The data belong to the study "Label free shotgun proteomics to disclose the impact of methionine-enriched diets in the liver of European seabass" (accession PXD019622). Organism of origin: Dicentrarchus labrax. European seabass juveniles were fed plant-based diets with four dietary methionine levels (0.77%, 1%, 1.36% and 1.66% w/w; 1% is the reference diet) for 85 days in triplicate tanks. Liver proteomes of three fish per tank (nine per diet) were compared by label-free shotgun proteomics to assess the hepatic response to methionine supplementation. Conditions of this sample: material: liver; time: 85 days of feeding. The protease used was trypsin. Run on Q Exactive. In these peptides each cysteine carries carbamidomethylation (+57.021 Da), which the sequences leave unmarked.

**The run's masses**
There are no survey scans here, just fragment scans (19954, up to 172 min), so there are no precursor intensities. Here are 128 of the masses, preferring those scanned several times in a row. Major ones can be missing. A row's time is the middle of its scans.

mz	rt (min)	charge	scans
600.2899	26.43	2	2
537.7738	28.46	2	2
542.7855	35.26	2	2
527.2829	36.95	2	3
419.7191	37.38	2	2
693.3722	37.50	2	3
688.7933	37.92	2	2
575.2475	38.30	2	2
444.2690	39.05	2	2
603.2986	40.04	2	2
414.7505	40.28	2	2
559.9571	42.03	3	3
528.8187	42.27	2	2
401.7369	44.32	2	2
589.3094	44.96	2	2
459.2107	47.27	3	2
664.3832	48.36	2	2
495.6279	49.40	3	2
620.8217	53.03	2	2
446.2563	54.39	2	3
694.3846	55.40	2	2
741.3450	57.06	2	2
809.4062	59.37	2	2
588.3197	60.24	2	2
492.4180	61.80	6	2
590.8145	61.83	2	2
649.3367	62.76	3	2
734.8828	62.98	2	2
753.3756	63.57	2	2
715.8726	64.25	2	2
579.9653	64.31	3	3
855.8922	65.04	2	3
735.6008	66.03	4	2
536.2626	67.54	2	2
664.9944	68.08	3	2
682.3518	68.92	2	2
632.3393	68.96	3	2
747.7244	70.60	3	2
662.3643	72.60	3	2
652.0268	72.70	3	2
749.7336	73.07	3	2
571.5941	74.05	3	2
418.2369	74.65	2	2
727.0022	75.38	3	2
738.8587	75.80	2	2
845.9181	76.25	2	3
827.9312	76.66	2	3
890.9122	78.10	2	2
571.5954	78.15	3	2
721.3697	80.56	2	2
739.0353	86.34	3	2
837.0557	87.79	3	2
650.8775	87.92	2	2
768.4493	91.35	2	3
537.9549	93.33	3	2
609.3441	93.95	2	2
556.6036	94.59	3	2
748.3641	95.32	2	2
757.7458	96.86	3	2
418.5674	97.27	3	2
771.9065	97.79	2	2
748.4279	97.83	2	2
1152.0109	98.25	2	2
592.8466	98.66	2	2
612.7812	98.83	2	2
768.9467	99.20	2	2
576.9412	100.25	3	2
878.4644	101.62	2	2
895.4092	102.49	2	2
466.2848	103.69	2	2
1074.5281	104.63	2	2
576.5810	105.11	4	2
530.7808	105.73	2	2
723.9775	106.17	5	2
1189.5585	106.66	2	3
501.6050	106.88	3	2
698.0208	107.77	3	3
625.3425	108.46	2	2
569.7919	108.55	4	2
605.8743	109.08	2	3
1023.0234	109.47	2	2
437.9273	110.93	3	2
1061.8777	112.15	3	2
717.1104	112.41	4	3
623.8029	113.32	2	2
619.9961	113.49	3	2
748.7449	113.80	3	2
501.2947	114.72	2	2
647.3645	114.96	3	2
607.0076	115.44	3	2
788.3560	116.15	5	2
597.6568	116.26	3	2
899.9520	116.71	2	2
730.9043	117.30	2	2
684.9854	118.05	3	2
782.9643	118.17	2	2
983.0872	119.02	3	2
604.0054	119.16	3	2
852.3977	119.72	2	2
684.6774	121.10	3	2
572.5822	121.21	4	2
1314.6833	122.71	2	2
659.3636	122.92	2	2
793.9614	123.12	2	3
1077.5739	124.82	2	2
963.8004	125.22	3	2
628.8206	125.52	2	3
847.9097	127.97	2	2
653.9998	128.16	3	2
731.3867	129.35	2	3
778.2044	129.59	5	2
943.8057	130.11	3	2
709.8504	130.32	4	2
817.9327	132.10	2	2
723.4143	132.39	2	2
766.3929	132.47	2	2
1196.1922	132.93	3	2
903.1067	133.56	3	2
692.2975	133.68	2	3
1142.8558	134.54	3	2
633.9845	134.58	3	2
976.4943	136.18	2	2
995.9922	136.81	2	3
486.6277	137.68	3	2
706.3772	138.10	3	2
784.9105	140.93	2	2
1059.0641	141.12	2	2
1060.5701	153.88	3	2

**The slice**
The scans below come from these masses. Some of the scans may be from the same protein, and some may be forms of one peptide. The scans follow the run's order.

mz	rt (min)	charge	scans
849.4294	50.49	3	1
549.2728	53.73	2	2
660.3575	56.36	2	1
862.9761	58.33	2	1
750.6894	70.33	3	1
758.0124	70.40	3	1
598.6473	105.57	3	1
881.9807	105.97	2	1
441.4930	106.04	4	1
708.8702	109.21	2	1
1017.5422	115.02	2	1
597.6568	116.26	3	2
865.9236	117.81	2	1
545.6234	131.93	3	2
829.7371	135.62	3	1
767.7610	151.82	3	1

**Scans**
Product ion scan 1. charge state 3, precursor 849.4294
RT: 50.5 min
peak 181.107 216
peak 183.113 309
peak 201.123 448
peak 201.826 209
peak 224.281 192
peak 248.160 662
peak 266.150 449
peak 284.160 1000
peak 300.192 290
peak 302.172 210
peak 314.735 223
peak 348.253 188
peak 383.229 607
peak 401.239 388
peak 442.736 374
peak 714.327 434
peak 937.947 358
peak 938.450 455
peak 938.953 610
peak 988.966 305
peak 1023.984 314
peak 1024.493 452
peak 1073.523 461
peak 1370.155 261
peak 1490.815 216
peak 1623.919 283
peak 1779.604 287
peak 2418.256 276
Possible peptides: {"VTTVVATPGQGPDRPQEVSYTDTK": "high"}
Fragment assignments: 183.113 -> b2-H2O, 201.123 -> b2, 248.160 -> y2, 284.160 -> b3-H2O, 300.192 -> int(TVV), 302.172 -> b3, 383.229 -> b4-H2O, 401.239 -> b4, 714.327 -> y6, 937.947 -> y17^2, 938.450 -> y17^2 iso1, 938.953 -> y17^2 iso2, 1023.984 -> y19^2, 1024.493 -> y19^2 iso1, 1073.523 -> y20^2

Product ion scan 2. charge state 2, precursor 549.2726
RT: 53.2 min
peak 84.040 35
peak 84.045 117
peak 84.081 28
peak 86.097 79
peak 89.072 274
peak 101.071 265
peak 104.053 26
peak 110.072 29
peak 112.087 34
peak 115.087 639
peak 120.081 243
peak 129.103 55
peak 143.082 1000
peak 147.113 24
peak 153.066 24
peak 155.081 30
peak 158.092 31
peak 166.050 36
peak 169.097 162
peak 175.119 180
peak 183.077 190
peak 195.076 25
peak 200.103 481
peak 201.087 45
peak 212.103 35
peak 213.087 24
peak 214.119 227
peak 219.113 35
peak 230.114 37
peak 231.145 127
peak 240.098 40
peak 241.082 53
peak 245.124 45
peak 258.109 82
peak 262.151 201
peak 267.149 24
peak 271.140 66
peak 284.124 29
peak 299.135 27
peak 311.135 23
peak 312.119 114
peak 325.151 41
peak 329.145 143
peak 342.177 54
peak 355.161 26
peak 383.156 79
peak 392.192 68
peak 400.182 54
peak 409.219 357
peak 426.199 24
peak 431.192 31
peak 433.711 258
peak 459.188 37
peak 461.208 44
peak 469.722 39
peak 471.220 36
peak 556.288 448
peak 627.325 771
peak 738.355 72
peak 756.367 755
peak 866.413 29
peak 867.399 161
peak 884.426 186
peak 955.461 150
Possible peptides: {"AAAQEAFFSR": "very high"}
Fragment assignments: 84.045 -> imm E-H2O, 101.071 -> imm Q, 112.087 -> imm R-NH3, 115.087 -> a2, 120.081 -> imm F, 143.082 -> b2, 158.092 -> y1-NH3, 175.119 -> y1, 183.077 -> int(EA-H2O), 200.103 -> int(AQ), 201.087 -> int(EA), 214.119 -> b3, 219.113 -> int(AF), 230.114 -> int(QE-CO), 240.098 -> int(QE-H2O), 245.124 -> y2-NH3, 258.109 -> int(QE), 262.151 -> y2, 271.140 -> int(AAQ), 311.135 -> int(AQE-H2O), 325.151 -> b4-NH3, 329.145 -> int(AQE), 342.177 -> b4, 392.192 -> y3-NH3, 400.182 -> int(AAQE), 409.219 -> y3, 433.711 -> y7-H2O^2, 469.722 -> y8-NH3^2, 471.220 -> b5, 556.288 -> y4, 627.325 -> y5, 738.355 -> y6-H2O, 756.367 -> y6, 866.413 -> y7-H2O, 867.399 -> y7-NH3, 884.426 -> y7, 955.461 -> y8

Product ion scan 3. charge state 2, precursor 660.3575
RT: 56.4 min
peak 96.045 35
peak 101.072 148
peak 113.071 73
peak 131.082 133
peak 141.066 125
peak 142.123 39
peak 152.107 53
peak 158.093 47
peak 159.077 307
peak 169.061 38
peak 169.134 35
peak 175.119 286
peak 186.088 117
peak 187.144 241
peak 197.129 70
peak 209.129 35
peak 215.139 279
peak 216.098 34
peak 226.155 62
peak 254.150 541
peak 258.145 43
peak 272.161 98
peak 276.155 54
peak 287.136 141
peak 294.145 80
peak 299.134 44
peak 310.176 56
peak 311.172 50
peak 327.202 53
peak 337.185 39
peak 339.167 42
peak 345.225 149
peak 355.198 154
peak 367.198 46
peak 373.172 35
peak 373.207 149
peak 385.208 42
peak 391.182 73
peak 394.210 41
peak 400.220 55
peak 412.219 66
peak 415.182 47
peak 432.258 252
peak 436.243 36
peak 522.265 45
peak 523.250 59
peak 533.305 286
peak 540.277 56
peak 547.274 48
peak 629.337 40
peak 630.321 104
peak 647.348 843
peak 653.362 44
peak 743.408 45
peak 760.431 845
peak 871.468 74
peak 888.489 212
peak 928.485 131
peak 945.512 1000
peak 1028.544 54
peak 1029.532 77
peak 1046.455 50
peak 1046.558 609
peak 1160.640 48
Possible peptides: none found

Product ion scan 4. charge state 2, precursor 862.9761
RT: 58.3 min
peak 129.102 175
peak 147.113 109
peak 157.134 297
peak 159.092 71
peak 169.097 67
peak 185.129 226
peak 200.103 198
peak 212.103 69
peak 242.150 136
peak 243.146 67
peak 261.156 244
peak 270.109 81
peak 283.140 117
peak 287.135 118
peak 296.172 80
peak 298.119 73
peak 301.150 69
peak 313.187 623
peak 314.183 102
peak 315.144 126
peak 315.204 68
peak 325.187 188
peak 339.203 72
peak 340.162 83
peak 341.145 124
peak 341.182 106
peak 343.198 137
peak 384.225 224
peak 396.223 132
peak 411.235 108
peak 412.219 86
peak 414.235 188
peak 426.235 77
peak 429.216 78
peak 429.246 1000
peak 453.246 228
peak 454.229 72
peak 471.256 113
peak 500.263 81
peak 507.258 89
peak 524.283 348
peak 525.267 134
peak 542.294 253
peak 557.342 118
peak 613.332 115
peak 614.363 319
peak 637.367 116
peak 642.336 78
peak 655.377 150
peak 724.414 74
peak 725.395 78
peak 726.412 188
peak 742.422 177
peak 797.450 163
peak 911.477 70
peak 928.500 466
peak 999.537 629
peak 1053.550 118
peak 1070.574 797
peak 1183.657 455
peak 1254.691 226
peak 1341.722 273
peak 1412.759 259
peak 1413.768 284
Possible peptides: {"ALQASALAAWQGKPANK": "very high"}
Fragment assignments: 129.102 -> y1-H2O, 147.113 -> y1, 157.134 -> a2, 159.092 -> imm W, 169.097 -> int(PA), 185.129 -> b2, 200.103 -> int(QA), 242.150 -> int(LQ), 243.146 -> y2-H2O, 261.156 -> y2, 283.140 -> int(PAN), 287.135 -> int(QAS), 313.187 -> b3, 314.183 -> y3-H2O, 315.144 -> int(WQ), 343.198 -> int(ASAL), 384.225 -> b4, 411.235 -> y4-H2O, 412.219 -> y4-NH3, 429.246 -> y4, 453.246 -> b5-H2O, 454.229 -> b5-NH3, 471.256 -> b5, 500.263 -> int(WQGK), 524.283 -> b6-H2O, 525.267 -> b6-NH3, 542.294 -> b6, 557.342 -> y5, 614.363 -> y6, 637.367 -> b7-H2O, 655.377 -> b7, 725.395 -> y7-NH3, 726.412 -> b8, 742.422 -> y7, 797.450 -> b9, 911.477 -> y8-NH3, 928.500 -> y8, 999.537 -> y9, 1053.550 -> y10-NH3, 1070.574 -> y10, 1183.657 -> y11, 1254.691 -> y12, 1341.722 -> y13, 1412.759 -> y14, 1413.768 -> y14 iso1

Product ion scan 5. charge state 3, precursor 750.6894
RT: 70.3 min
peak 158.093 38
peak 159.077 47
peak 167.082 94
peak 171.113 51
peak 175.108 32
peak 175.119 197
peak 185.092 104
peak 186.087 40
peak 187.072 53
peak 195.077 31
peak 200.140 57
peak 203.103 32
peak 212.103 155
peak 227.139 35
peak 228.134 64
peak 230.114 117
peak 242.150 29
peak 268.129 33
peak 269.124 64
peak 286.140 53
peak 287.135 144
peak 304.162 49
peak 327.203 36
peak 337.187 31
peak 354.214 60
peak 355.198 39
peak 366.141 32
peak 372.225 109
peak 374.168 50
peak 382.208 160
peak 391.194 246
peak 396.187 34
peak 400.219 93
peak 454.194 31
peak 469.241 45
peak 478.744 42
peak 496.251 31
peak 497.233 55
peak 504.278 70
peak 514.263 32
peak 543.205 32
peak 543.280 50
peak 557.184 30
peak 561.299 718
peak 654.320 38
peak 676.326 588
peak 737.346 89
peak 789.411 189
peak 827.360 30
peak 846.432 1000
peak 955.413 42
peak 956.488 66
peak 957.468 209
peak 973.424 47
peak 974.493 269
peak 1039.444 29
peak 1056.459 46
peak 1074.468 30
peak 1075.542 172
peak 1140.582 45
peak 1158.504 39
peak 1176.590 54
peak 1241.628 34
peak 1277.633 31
Possible peptides: {"GTAGLNGTDGETTTQGLDGLSER": "very high"}
Fragment assignments: 158.093 -> y1-NH3, 159.077 -> b2, 171.113 -> int(GL), 175.108 -> int(TT-CO), 175.119 -> y1, 185.092 -> int(TT-H2O), 186.087 -> int(QG), 187.072 -> int(GE), 200.140 -> int(LN-CO), 203.103 -> int(TT), 212.103 -> b3-H2O, 228.134 -> int(LN), 230.114 -> b3, 242.150 -> int(AGL), 269.124 -> b4-H2O, 286.140 -> int(GLD), 287.135 -> b4, 304.162 -> y2, 372.225 -> a5, 374.168 -> y3-NH3, 382.208 -> b5-H2O, 391.194 -> y3, 400.219 -> b5, 478.744 -> y9-H2O^2, 496.251 -> b6-H2O, 497.233 -> b6-NH3, 504.278 -> y4, 514.263 -> b6, 561.299 -> y5, 654.320 -> b8-H2O, 676.326 -> y6, 789.411 -> y7, 827.360 -> b10-NH3, 846.432 -> y8, 955.413 -> b11-H2O, 956.488 -> y9-H2O, 957.468 -> y9-NH3, 973.424 -> b11, 974.493 -> y9, 1056.459 -> b12-H2O, 1074.468 -> b12, 1075.542 -> y10, 1176.590 -> y11, 1277.633 -> y12

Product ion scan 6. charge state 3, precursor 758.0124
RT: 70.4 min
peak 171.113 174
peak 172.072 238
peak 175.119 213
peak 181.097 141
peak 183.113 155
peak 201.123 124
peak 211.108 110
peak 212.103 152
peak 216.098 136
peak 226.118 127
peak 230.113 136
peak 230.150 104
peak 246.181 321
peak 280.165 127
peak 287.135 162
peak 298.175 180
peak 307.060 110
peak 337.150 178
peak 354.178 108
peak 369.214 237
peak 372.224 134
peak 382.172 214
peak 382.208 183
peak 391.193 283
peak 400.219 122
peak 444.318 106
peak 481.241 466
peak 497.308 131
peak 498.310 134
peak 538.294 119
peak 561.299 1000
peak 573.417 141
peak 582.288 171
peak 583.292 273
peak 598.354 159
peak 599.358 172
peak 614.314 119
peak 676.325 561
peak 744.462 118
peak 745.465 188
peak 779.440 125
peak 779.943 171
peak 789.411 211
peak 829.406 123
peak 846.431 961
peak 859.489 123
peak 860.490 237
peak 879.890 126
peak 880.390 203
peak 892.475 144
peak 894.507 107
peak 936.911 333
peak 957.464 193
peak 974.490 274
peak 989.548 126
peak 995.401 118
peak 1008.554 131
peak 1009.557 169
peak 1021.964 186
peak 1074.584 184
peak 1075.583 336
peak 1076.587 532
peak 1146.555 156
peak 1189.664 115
Against scan 5, the neutral mass is about 21.97 Da heavier. Shared peaks include that scan's b5, y1, y3, y5, y6, y7, y8 and y9. Shifted by that mass: that scan's b11 to 995.401.
Possible peptides: {"GTAGLNGTDGETTTQGLDGLSER with a sodium ion in place of a proton (+21.982 Da); the site is not settled": "high"}
Fragment assignments: 175.119 -> y1, 212.103 -> b3-H2O, 230.113 -> b3, 287.135 -> b4, 372.224 -> a5, 382.208 -> b5-H2O, 391.193 -> y3, 400.219 -> b5, 561.299 -> y5, 676.325 -> y6, 789.411 -> y7, 829.406 -> y8-NH3, 846.431 -> y8, 879.890 -> y17^2, 880.390 -> y17^2 iso1, 936.911 -> y18^2, 957.464 -> y9-NH3, 974.490 -> y9, 995.401 -> b11, 1021.964 -> y20^2

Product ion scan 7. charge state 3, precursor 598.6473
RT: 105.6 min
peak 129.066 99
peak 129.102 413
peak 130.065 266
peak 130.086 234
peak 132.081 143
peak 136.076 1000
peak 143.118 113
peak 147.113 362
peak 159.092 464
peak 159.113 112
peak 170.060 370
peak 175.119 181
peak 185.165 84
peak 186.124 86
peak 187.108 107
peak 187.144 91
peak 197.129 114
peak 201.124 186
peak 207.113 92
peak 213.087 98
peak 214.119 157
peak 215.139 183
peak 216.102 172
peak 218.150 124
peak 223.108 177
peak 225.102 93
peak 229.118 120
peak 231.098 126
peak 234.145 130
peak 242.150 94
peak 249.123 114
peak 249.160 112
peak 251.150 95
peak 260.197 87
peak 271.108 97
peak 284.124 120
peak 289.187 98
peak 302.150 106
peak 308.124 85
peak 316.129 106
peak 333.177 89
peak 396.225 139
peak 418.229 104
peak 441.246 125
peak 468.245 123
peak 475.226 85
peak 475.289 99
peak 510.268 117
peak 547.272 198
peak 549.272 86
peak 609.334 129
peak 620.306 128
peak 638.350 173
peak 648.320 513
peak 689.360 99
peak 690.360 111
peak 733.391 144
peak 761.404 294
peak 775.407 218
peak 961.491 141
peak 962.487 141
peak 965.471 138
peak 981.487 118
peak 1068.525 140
Possible peptides: {"AGVNVSVVSGYLTEEAAK": "very high"}
Fragment assignments: 129.066 -> b2, 129.102 -> y1-H2O, 130.086 -> y1-NH3, 136.076 -> imm Y, 147.113 -> y1, 201.124 -> y2-NH3, 218.150 -> y2, 289.187 -> y3, 308.124 -> int(SGY), 418.229 -> y4, 441.246 -> b5, 510.268 -> b6-H2O, 547.272 -> y5, 609.334 -> b7-H2O, 648.320 -> y6, 761.404 -> y7, 981.487 -> y9, 1068.525 -> y10

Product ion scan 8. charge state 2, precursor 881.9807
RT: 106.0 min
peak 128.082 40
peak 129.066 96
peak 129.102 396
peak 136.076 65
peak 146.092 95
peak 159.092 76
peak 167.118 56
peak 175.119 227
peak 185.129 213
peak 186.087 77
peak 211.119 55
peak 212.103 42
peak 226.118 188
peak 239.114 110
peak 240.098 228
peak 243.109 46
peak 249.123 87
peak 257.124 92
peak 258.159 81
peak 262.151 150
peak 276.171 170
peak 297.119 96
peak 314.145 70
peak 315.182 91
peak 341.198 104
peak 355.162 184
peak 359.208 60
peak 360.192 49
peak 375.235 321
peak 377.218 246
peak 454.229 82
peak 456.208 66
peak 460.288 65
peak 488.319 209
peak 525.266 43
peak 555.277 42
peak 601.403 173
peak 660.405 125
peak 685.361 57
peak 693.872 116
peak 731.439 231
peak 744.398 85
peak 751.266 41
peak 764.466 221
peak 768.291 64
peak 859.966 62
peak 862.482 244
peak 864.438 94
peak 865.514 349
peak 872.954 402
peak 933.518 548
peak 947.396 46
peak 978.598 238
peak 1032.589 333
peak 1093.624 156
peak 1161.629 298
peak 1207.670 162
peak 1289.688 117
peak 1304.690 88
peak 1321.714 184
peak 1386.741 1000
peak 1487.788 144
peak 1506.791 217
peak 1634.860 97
Possible peptides: {"KFTPQEVAMATVTALR": "very high"}
Fragment assignments: 175.119 -> y1, 185.129 -> int(AL), 226.118 -> int(PQ), 249.123 -> int(FT), 258.159 -> b2-H2O, 276.171 -> b2, 355.162 -> int(PQE), 359.208 -> b3-H2O, 360.192 -> b3-NH3, 377.218 -> b3, 454.229 -> int(PQEV), 456.208 -> int(TPQE), 460.288 -> y4, 525.266 -> int(PQEVA), 660.405 -> y6, 685.361 -> y13-NH3^2, 693.872 -> y13^2, 731.439 -> y7, 744.398 -> y14^2, 862.482 -> y8, 933.518 -> y9, 1032.589 -> y10, 1161.629 -> y11, 1289.688 -> y12, 1386.741 -> y13, 1487.788 -> y14, 1634.860 -> y15

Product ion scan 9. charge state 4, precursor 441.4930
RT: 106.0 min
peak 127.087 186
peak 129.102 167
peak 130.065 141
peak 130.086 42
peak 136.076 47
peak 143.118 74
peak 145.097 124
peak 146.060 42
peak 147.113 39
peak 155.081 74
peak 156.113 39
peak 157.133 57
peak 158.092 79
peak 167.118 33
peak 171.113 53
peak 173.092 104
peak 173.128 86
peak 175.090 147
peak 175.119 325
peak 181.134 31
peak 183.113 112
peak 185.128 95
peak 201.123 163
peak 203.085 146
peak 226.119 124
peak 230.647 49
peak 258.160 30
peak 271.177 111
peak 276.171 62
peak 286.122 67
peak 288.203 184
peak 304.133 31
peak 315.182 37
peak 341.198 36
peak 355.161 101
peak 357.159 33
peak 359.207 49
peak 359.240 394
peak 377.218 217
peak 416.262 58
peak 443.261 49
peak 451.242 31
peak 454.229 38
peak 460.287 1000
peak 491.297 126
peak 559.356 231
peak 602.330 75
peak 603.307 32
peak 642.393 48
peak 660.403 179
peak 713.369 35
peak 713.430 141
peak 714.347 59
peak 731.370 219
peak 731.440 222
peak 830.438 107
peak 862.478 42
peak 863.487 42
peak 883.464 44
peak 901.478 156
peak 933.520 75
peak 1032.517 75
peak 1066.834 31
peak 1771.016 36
The same neutral mass as scan 8, in a different charge state and at about the same time. Shared peaks include scan 8's b2, b3, y1, y4, y6, y7, y8 and y9.
Possible peptides: {"KFTPQEVAMATVTALR": "very high"}
Fragment assignments: 143.118 -> int(VA-CO), 145.097 -> int(AT-CO), 155.081 -> int(AT-H2O), 157.133 -> int(AL-CO), 158.092 -> y1-NH3, 171.113 -> int(VA), 173.092 -> int(AT), 173.128 -> int(TV-CO), 175.090 -> int(AM-CO), 175.119 -> y1, 183.113 -> int(TV-H2O), 185.128 -> int(AL), 201.123 -> int(TV), 203.085 -> int(AM), 226.119 -> int(PQ), 230.647 -> y4^2, 258.160 -> b2-H2O, 271.177 -> y2-NH3, 276.171 -> b2, 286.122 -> int(MAT-H2O), 288.203 -> y2, 304.133 -> int(MAT), 355.161 -> int(PQE), 359.207 -> b3-H2O, 359.240 -> y3, 377.218 -> b3, 443.261 -> y4-NH3, 451.242 -> b8^2, 454.229 -> int(PQEV), 460.287 -> y4, 559.356 -> y5, 602.330 -> b5, 642.393 -> y6-H2O, 660.403 -> y6, 713.430 -> y7-H2O, 714.347 -> b6-NH3, 731.370 -> b6, 731.440 -> y7, 830.438 -> b7, 862.478 -> y8, 863.487 -> y8 iso1, 883.464 -> b8-H2O, 901.478 -> b8, 933.520 -> y9, 1032.517 -> b9

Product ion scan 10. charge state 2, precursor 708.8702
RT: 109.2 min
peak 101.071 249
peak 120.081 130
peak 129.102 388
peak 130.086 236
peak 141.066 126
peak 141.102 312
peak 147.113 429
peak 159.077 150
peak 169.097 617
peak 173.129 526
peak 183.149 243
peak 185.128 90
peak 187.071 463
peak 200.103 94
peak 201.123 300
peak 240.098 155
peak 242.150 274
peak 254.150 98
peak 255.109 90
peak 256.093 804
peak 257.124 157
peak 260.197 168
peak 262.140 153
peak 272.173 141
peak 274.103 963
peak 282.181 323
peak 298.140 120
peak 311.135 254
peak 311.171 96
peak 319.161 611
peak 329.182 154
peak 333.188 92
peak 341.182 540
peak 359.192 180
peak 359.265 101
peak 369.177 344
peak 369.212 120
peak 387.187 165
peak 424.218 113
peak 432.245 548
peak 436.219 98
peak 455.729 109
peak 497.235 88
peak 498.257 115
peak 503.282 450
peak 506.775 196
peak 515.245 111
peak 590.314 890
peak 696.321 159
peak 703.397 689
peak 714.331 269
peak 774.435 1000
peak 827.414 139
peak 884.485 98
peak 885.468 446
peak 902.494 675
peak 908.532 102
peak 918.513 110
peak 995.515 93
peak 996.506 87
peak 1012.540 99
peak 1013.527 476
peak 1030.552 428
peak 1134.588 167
Possible peptides: {"ADSLQQALSALGDK": "very high"}
Fragment assignments: 101.071 -> imm Q, 129.102 -> y1-H2O, 130.086 -> y1-NH3, 147.113 -> y1, 159.077 -> a2, 173.129 -> int(SL-CO), 185.128 -> int(AL), 187.071 -> b2, 200.103 -> int(QA), 201.123 -> int(SL), 242.150 -> int(LQ), 256.093 -> b3-H2O, 257.124 -> int(QQ), 262.140 -> y2, 274.103 -> b3, 311.171 -> int(SLQ-H2O), 319.161 -> y3, 329.182 -> int(SLQ), 359.192 -> a4, 369.177 -> b4-H2O, 387.187 -> b4, 432.245 -> y4, 497.235 -> b5-H2O, 503.282 -> y5, 506.775 -> y10-H2O^2, 515.245 -> b5, 590.314 -> y6, 703.397 -> y7, 774.435 -> y8, 884.485 -> y9-H2O, 885.468 -> y9-NH3, 902.494 -> y9, 1012.540 -> y10-H2O, 1013.527 -> y10-NH3, 1030.552 -> y10

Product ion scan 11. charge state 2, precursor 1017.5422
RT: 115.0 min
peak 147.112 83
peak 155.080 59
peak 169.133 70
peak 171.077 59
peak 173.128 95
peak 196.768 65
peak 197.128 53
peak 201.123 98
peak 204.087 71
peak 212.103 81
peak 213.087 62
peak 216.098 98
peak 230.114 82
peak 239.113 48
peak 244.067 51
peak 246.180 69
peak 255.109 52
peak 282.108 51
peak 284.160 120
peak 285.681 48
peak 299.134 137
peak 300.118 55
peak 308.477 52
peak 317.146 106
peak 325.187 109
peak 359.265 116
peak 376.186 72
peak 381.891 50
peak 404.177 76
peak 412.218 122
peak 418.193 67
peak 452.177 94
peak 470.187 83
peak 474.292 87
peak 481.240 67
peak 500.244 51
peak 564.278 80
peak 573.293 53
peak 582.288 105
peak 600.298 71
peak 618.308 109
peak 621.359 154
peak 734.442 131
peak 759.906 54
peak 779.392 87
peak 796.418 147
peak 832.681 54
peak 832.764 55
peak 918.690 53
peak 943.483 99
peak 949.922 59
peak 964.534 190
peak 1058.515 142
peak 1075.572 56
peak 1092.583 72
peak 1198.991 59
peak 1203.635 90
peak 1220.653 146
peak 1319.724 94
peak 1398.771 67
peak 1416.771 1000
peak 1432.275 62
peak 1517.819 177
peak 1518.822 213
Possible peptides: {"LSTSQTPVQQTELFDLVK": "very high"}
Fragment assignments: 147.112 -> y1, 169.133 -> int(PV-CO), 173.128 -> a2, 197.128 -> int(PV), 201.123 -> b2, 212.103 -> int(QT-H2O), 216.098 -> int(SQ), 230.114 -> int(QT), 246.180 -> y2, 284.160 -> b3-H2O, 299.134 -> int(TSQ-H2O), 317.146 -> int(TSQ), 325.187 -> int(PVQ), 359.265 -> y3, 376.186 -> int(LFD), 404.177 -> int(STSQ), 418.193 -> int(TSQT), 474.292 -> y4, 600.298 -> b6-H2O, 618.308 -> b6, 621.359 -> y5, 734.442 -> y6, 796.418 -> b8-H2O, 964.534 -> y8, 1075.572 -> y9-NH3, 1092.583 -> y9, 1220.653 -> y10, 1319.724 -> y11, 1398.771 -> y12-H2O, 1416.771 -> y12, 1517.819 -> y13, 1518.822 -> y13 iso1

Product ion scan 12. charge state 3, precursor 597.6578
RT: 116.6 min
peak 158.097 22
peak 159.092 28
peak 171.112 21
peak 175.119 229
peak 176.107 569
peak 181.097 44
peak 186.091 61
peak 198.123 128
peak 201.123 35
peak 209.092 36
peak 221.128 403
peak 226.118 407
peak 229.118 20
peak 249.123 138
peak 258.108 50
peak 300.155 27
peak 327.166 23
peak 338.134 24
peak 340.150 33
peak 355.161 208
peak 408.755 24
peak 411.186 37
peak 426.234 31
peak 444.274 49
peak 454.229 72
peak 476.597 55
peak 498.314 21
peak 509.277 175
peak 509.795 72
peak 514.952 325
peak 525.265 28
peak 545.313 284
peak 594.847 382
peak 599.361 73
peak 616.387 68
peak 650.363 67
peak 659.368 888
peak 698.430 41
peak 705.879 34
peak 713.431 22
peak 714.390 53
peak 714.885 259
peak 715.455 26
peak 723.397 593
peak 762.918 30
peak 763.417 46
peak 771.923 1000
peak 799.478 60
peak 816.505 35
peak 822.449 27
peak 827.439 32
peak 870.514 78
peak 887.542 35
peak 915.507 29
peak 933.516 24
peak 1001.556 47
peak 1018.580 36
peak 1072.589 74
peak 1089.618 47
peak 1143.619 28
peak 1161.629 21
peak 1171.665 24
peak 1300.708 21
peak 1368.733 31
Possible peptides: {"FTPQEVAMATVTALRR": "very high"}
Fragment assignments: 171.112 -> int(VA), 175.119 -> y1, 198.123 -> int(PQ-CO), 201.123 -> int(TV), 221.128 -> a2, 226.118 -> int(PQ), 229.118 -> int(EV), 249.123 -> b2, 258.108 -> int(QE), 300.155 -> int(EVA), 327.166 -> int(TPQ), 355.161 -> int(PQE), 408.755 -> y7^2, 444.274 -> y8^2, 454.229 -> int(PQEV), 498.314 -> y4-NH3, 509.795 -> y9^2, 514.952 -> y14^3, 525.265 -> int(PQEVA), 545.313 -> y10^2, 594.847 -> y11^2, 599.361 -> y5-NH3, 616.387 -> y5, 650.363 -> y12-H2O^2, 659.368 -> y12^2, 698.430 -> y6-NH3, 714.390 -> y13-H2O^2, 714.885 -> y13-NH3^2, 715.455 -> y6, 723.397 -> y13^2, 762.918 -> y14-H2O^2, 763.417 -> y14-NH3^2, 771.923 -> y14^2, 799.478 -> y7-NH3, 816.505 -> y7, 822.449 -> y15^2, 870.514 -> y8-NH3, 887.542 -> y8, 1001.556 -> y9-NH3, 1018.580 -> y9, 1072.589 -> y10-NH3, 1089.618 -> y10, 1171.665 -> y11-NH3, 1300.708 -> y12-NH3

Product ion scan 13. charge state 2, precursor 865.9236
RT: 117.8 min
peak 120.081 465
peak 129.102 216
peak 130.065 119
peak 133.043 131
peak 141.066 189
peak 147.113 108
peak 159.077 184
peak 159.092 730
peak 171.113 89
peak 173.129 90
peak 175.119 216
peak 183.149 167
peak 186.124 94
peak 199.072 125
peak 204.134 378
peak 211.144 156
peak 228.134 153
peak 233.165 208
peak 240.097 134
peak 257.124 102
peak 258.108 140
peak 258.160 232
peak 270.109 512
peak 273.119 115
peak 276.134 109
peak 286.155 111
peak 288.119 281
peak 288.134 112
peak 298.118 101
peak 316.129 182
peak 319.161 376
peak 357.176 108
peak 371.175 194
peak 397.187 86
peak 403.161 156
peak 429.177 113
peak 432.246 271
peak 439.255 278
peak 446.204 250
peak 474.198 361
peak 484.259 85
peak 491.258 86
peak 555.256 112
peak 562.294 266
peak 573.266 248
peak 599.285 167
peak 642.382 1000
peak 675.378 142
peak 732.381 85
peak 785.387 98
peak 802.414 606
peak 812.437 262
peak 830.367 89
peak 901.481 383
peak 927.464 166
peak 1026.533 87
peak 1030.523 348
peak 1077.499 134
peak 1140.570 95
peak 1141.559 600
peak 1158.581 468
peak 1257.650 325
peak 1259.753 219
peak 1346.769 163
Possible peptides: {"ASEWVQEVCPLLDGK": "very high"}
Fragment assignments: 129.102 -> y1-H2O, 133.043 -> imm C(cam), 141.066 -> b2-H2O, 147.113 -> y1, 159.077 -> b2, 159.092 -> imm W, 183.149 -> int(PL-CO), 186.124 -> y2-H2O, 204.134 -> y2, 211.144 -> int(PL), 228.134 -> int(VQ), 240.097 -> int(QE-H2O), 258.108 -> int(QE), 258.160 -> int(WV-CO), 270.109 -> b3-H2O, 286.155 -> int(WV), 288.119 -> b3, 288.134 -> int(EW-CO), 298.118 -> int(EW-H2O), 316.129 -> int(EW), 319.161 -> y3, 357.176 -> int(VQE), 371.175 -> int(CPL), 403.161 -> int(SEW), 432.246 -> y4, 439.255 -> int(PLLD), 446.204 -> a4, 474.198 -> b4, 484.259 -> int(CPLL), 555.256 -> b5-H2O, 573.266 -> b5, 642.382 -> y6, 785.387 -> y7-NH3, 802.414 -> y7, 830.367 -> b7, 901.481 -> y8, 1030.523 -> y9, 1140.570 -> y10-H2O, 1141.559 -> y10-NH3, 1158.581 -> y10, 1257.650 -> y11

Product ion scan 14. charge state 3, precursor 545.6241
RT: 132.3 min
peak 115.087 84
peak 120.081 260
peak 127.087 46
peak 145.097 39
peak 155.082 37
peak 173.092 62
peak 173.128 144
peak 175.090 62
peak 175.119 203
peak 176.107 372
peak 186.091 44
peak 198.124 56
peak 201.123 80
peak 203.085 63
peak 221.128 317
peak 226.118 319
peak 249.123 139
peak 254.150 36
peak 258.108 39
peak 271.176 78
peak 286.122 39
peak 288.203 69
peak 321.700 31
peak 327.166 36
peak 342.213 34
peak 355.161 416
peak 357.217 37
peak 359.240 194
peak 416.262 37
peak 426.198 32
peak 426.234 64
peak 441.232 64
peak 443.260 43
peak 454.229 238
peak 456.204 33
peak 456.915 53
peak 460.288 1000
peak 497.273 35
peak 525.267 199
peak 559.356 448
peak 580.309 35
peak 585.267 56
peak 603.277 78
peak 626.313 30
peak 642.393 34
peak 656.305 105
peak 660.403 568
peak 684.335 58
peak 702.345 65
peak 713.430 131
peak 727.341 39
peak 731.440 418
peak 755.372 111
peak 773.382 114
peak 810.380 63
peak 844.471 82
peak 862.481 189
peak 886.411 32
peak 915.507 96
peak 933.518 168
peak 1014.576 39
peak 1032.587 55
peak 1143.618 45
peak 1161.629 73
Relative to scan 9, this peptide measures about 128.09 Da lighter. The peaks in common include that scan's y2, y3, y4, y5, y6, y7, y8 and y9. Moved by the same mass: that scan's b3 to 249.123 (b2 here), b6 to 603.277 (b5 here), b7 to 702.345 (b6 here), b8 to 773.382 (b7 here).
Possible peptides: {"FTPQEVAMATVTALR": "very high"}
Fragment assignments: 120.081 -> imm F, 145.097 -> int(AT-CO), 155.082 -> int(AT-H2O), 173.092 -> int(AT), 173.128 -> int(TV-CO), 175.090 -> int(AM-CO), 175.119 -> y1, 198.124 -> int(PQ-CO), 201.123 -> int(TV), 203.085 -> int(AM), 221.128 -> a2, 226.118 -> int(PQ), 249.123 -> b2, 258.108 -> int(QE), 271.176 -> y2-NH3, 288.203 -> y2, 321.700 -> y6-H2O^2, 327.166 -> int(TPQ), 342.213 -> y3-NH3, 355.161 -> int(PQE), 357.217 -> y7-H2O^2, 359.240 -> y3, 443.260 -> y4-NH3, 454.229 -> int(PQEV), 460.288 -> y4, 525.267 -> int(PQEVA), 559.356 -> y5, 585.267 -> b5-H2O, 603.277 -> b5, 642.393 -> y6-H2O, 656.305 -> int(PQEVAM), 660.403 -> y6, 684.335 -> b6-H2O, 702.345 -> b6, 713.430 -> y7-H2O, 731.440 -> y7, 755.372 -> b7-H2O, 773.382 -> b7, 844.471 -> y8-H2O, 862.481 -> y8, 886.411 -> b8-H2O, 915.507 -> y9-H2O, 933.518 -> y9, 1014.576 -> y10-H2O, 1032.587 -> y10, 1143.618 -> y11-H2O, 1161.629 -> y11

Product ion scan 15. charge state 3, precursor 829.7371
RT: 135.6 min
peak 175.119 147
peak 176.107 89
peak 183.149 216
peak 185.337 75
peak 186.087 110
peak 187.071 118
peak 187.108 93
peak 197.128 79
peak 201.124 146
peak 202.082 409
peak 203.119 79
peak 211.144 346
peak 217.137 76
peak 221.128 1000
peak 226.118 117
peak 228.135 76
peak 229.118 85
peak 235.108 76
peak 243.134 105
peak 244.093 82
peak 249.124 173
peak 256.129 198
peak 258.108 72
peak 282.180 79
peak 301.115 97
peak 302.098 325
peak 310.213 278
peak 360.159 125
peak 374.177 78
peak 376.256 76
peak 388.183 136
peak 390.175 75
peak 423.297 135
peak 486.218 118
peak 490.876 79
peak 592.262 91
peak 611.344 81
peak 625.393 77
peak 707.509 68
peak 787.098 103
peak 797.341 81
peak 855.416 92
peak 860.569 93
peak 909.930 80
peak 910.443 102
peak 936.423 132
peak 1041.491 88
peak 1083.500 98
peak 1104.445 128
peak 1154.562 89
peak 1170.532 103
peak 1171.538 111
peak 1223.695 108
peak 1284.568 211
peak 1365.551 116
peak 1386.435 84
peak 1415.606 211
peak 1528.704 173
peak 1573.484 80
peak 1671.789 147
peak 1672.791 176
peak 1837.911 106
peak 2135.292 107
Possible peptides: {"SNVSPAIFPEYQLWEDHWIR": "high"}
Fragment assignments: 175.119 -> y1, 202.082 -> b2, 388.183 -> b4, 611.344 -> y4, 855.416 -> y6, 909.930 -> y13^2, 1041.491 -> y7, 1671.789 -> y12, 1672.791 -> y12 iso1

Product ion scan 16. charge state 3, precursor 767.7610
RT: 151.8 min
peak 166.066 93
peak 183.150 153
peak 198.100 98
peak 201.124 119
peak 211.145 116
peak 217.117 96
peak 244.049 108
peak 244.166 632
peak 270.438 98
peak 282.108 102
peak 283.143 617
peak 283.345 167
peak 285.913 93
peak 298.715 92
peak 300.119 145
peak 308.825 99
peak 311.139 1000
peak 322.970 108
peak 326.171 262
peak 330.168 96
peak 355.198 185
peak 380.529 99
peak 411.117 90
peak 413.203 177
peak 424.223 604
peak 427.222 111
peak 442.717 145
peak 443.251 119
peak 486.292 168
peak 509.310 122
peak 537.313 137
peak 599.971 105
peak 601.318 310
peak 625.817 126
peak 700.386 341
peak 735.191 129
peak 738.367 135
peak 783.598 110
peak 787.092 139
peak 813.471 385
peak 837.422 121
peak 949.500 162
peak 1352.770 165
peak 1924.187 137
Possible peptides: {"YFILPDSLPLDTLLVDIEPK": "high"}
Fragment assignments: 183.150 -> int(LP-CO), 201.124 -> int(SL), 211.145 -> int(LP), 244.166 -> y2, 282.108 -> int(PDS-H2O), 283.143 -> a2, 300.119 -> int(PDS), 311.139 -> b2, 326.171 -> int(LPD), 330.168 -> int(LDT), 355.198 -> y3-H2O, 413.203 -> int(LPDS), 424.223 -> b3, 427.222 -> int(PLDT), 443.251 -> int(LDTL), 486.292 -> y4, 601.318 -> y5, 700.386 -> y6, 813.471 -> y7, 949.500 -> b8, 1352.770 -> y12

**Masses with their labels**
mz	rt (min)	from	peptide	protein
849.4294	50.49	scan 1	VTTVVATPGQGPDRPQEVSYTDTK	Glycogen synthase kinase-3 beta (A0A8P4KBQ2)
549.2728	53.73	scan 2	AAAQEAFFSR	aldob
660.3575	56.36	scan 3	unknown	-
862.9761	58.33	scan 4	ALQASALAAWQGKPANK	aldob
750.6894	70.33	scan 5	GTAGLNGTDGETTTQGLDGLSER	aldob
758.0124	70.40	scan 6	GTAGLNGTDGETTTQGLDGLSER with a sodium ion in place of a proton (+21.982 Da) (unlocalised)	aldob
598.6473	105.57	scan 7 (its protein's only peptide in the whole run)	AGVNVSVVSGYLTEEAAK	cpox (rests on one peptide)
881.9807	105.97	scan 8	KFTPQEVAMATVTALR	aldob
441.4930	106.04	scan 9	KFTPQEVAMATVTALR	aldob
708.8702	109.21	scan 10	ADSLQQALSALGDK	AARS
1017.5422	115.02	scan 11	LSTSQTPVQQTELFDLVK	cpt1ab
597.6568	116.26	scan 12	FTPQEVAMATVTALRR	aldob
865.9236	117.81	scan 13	ASEWVQEVCPLLDGK	AARS
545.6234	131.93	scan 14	FTPQEVAMATVTALR	aldob
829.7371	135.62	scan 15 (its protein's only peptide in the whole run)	SNVSPAIFPEYQLWEDHWIR	trrap (rests on one peptide)
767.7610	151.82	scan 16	YFILPDSLPLDTLLVDIEPK	Small nuclear ribonucleoprotein Sm D1 (A0A8P4KRT8)

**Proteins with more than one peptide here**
- Scans 2, 4, 5, 6, 8, 9, 12 and 14: 6 peptides of Fructose-bisphosphate aldolase (aldob, A0A8C4EGH7). These scans cover residues 160-182, 291-307 and 353-379 of its 412 residues.
- Scans 10 and 13: 2 peptides of Alanine--tRNA ligase (AARS, A0A8C4ETP0). These scans cover residues 803-816 and 952-966 of its 1002 residues.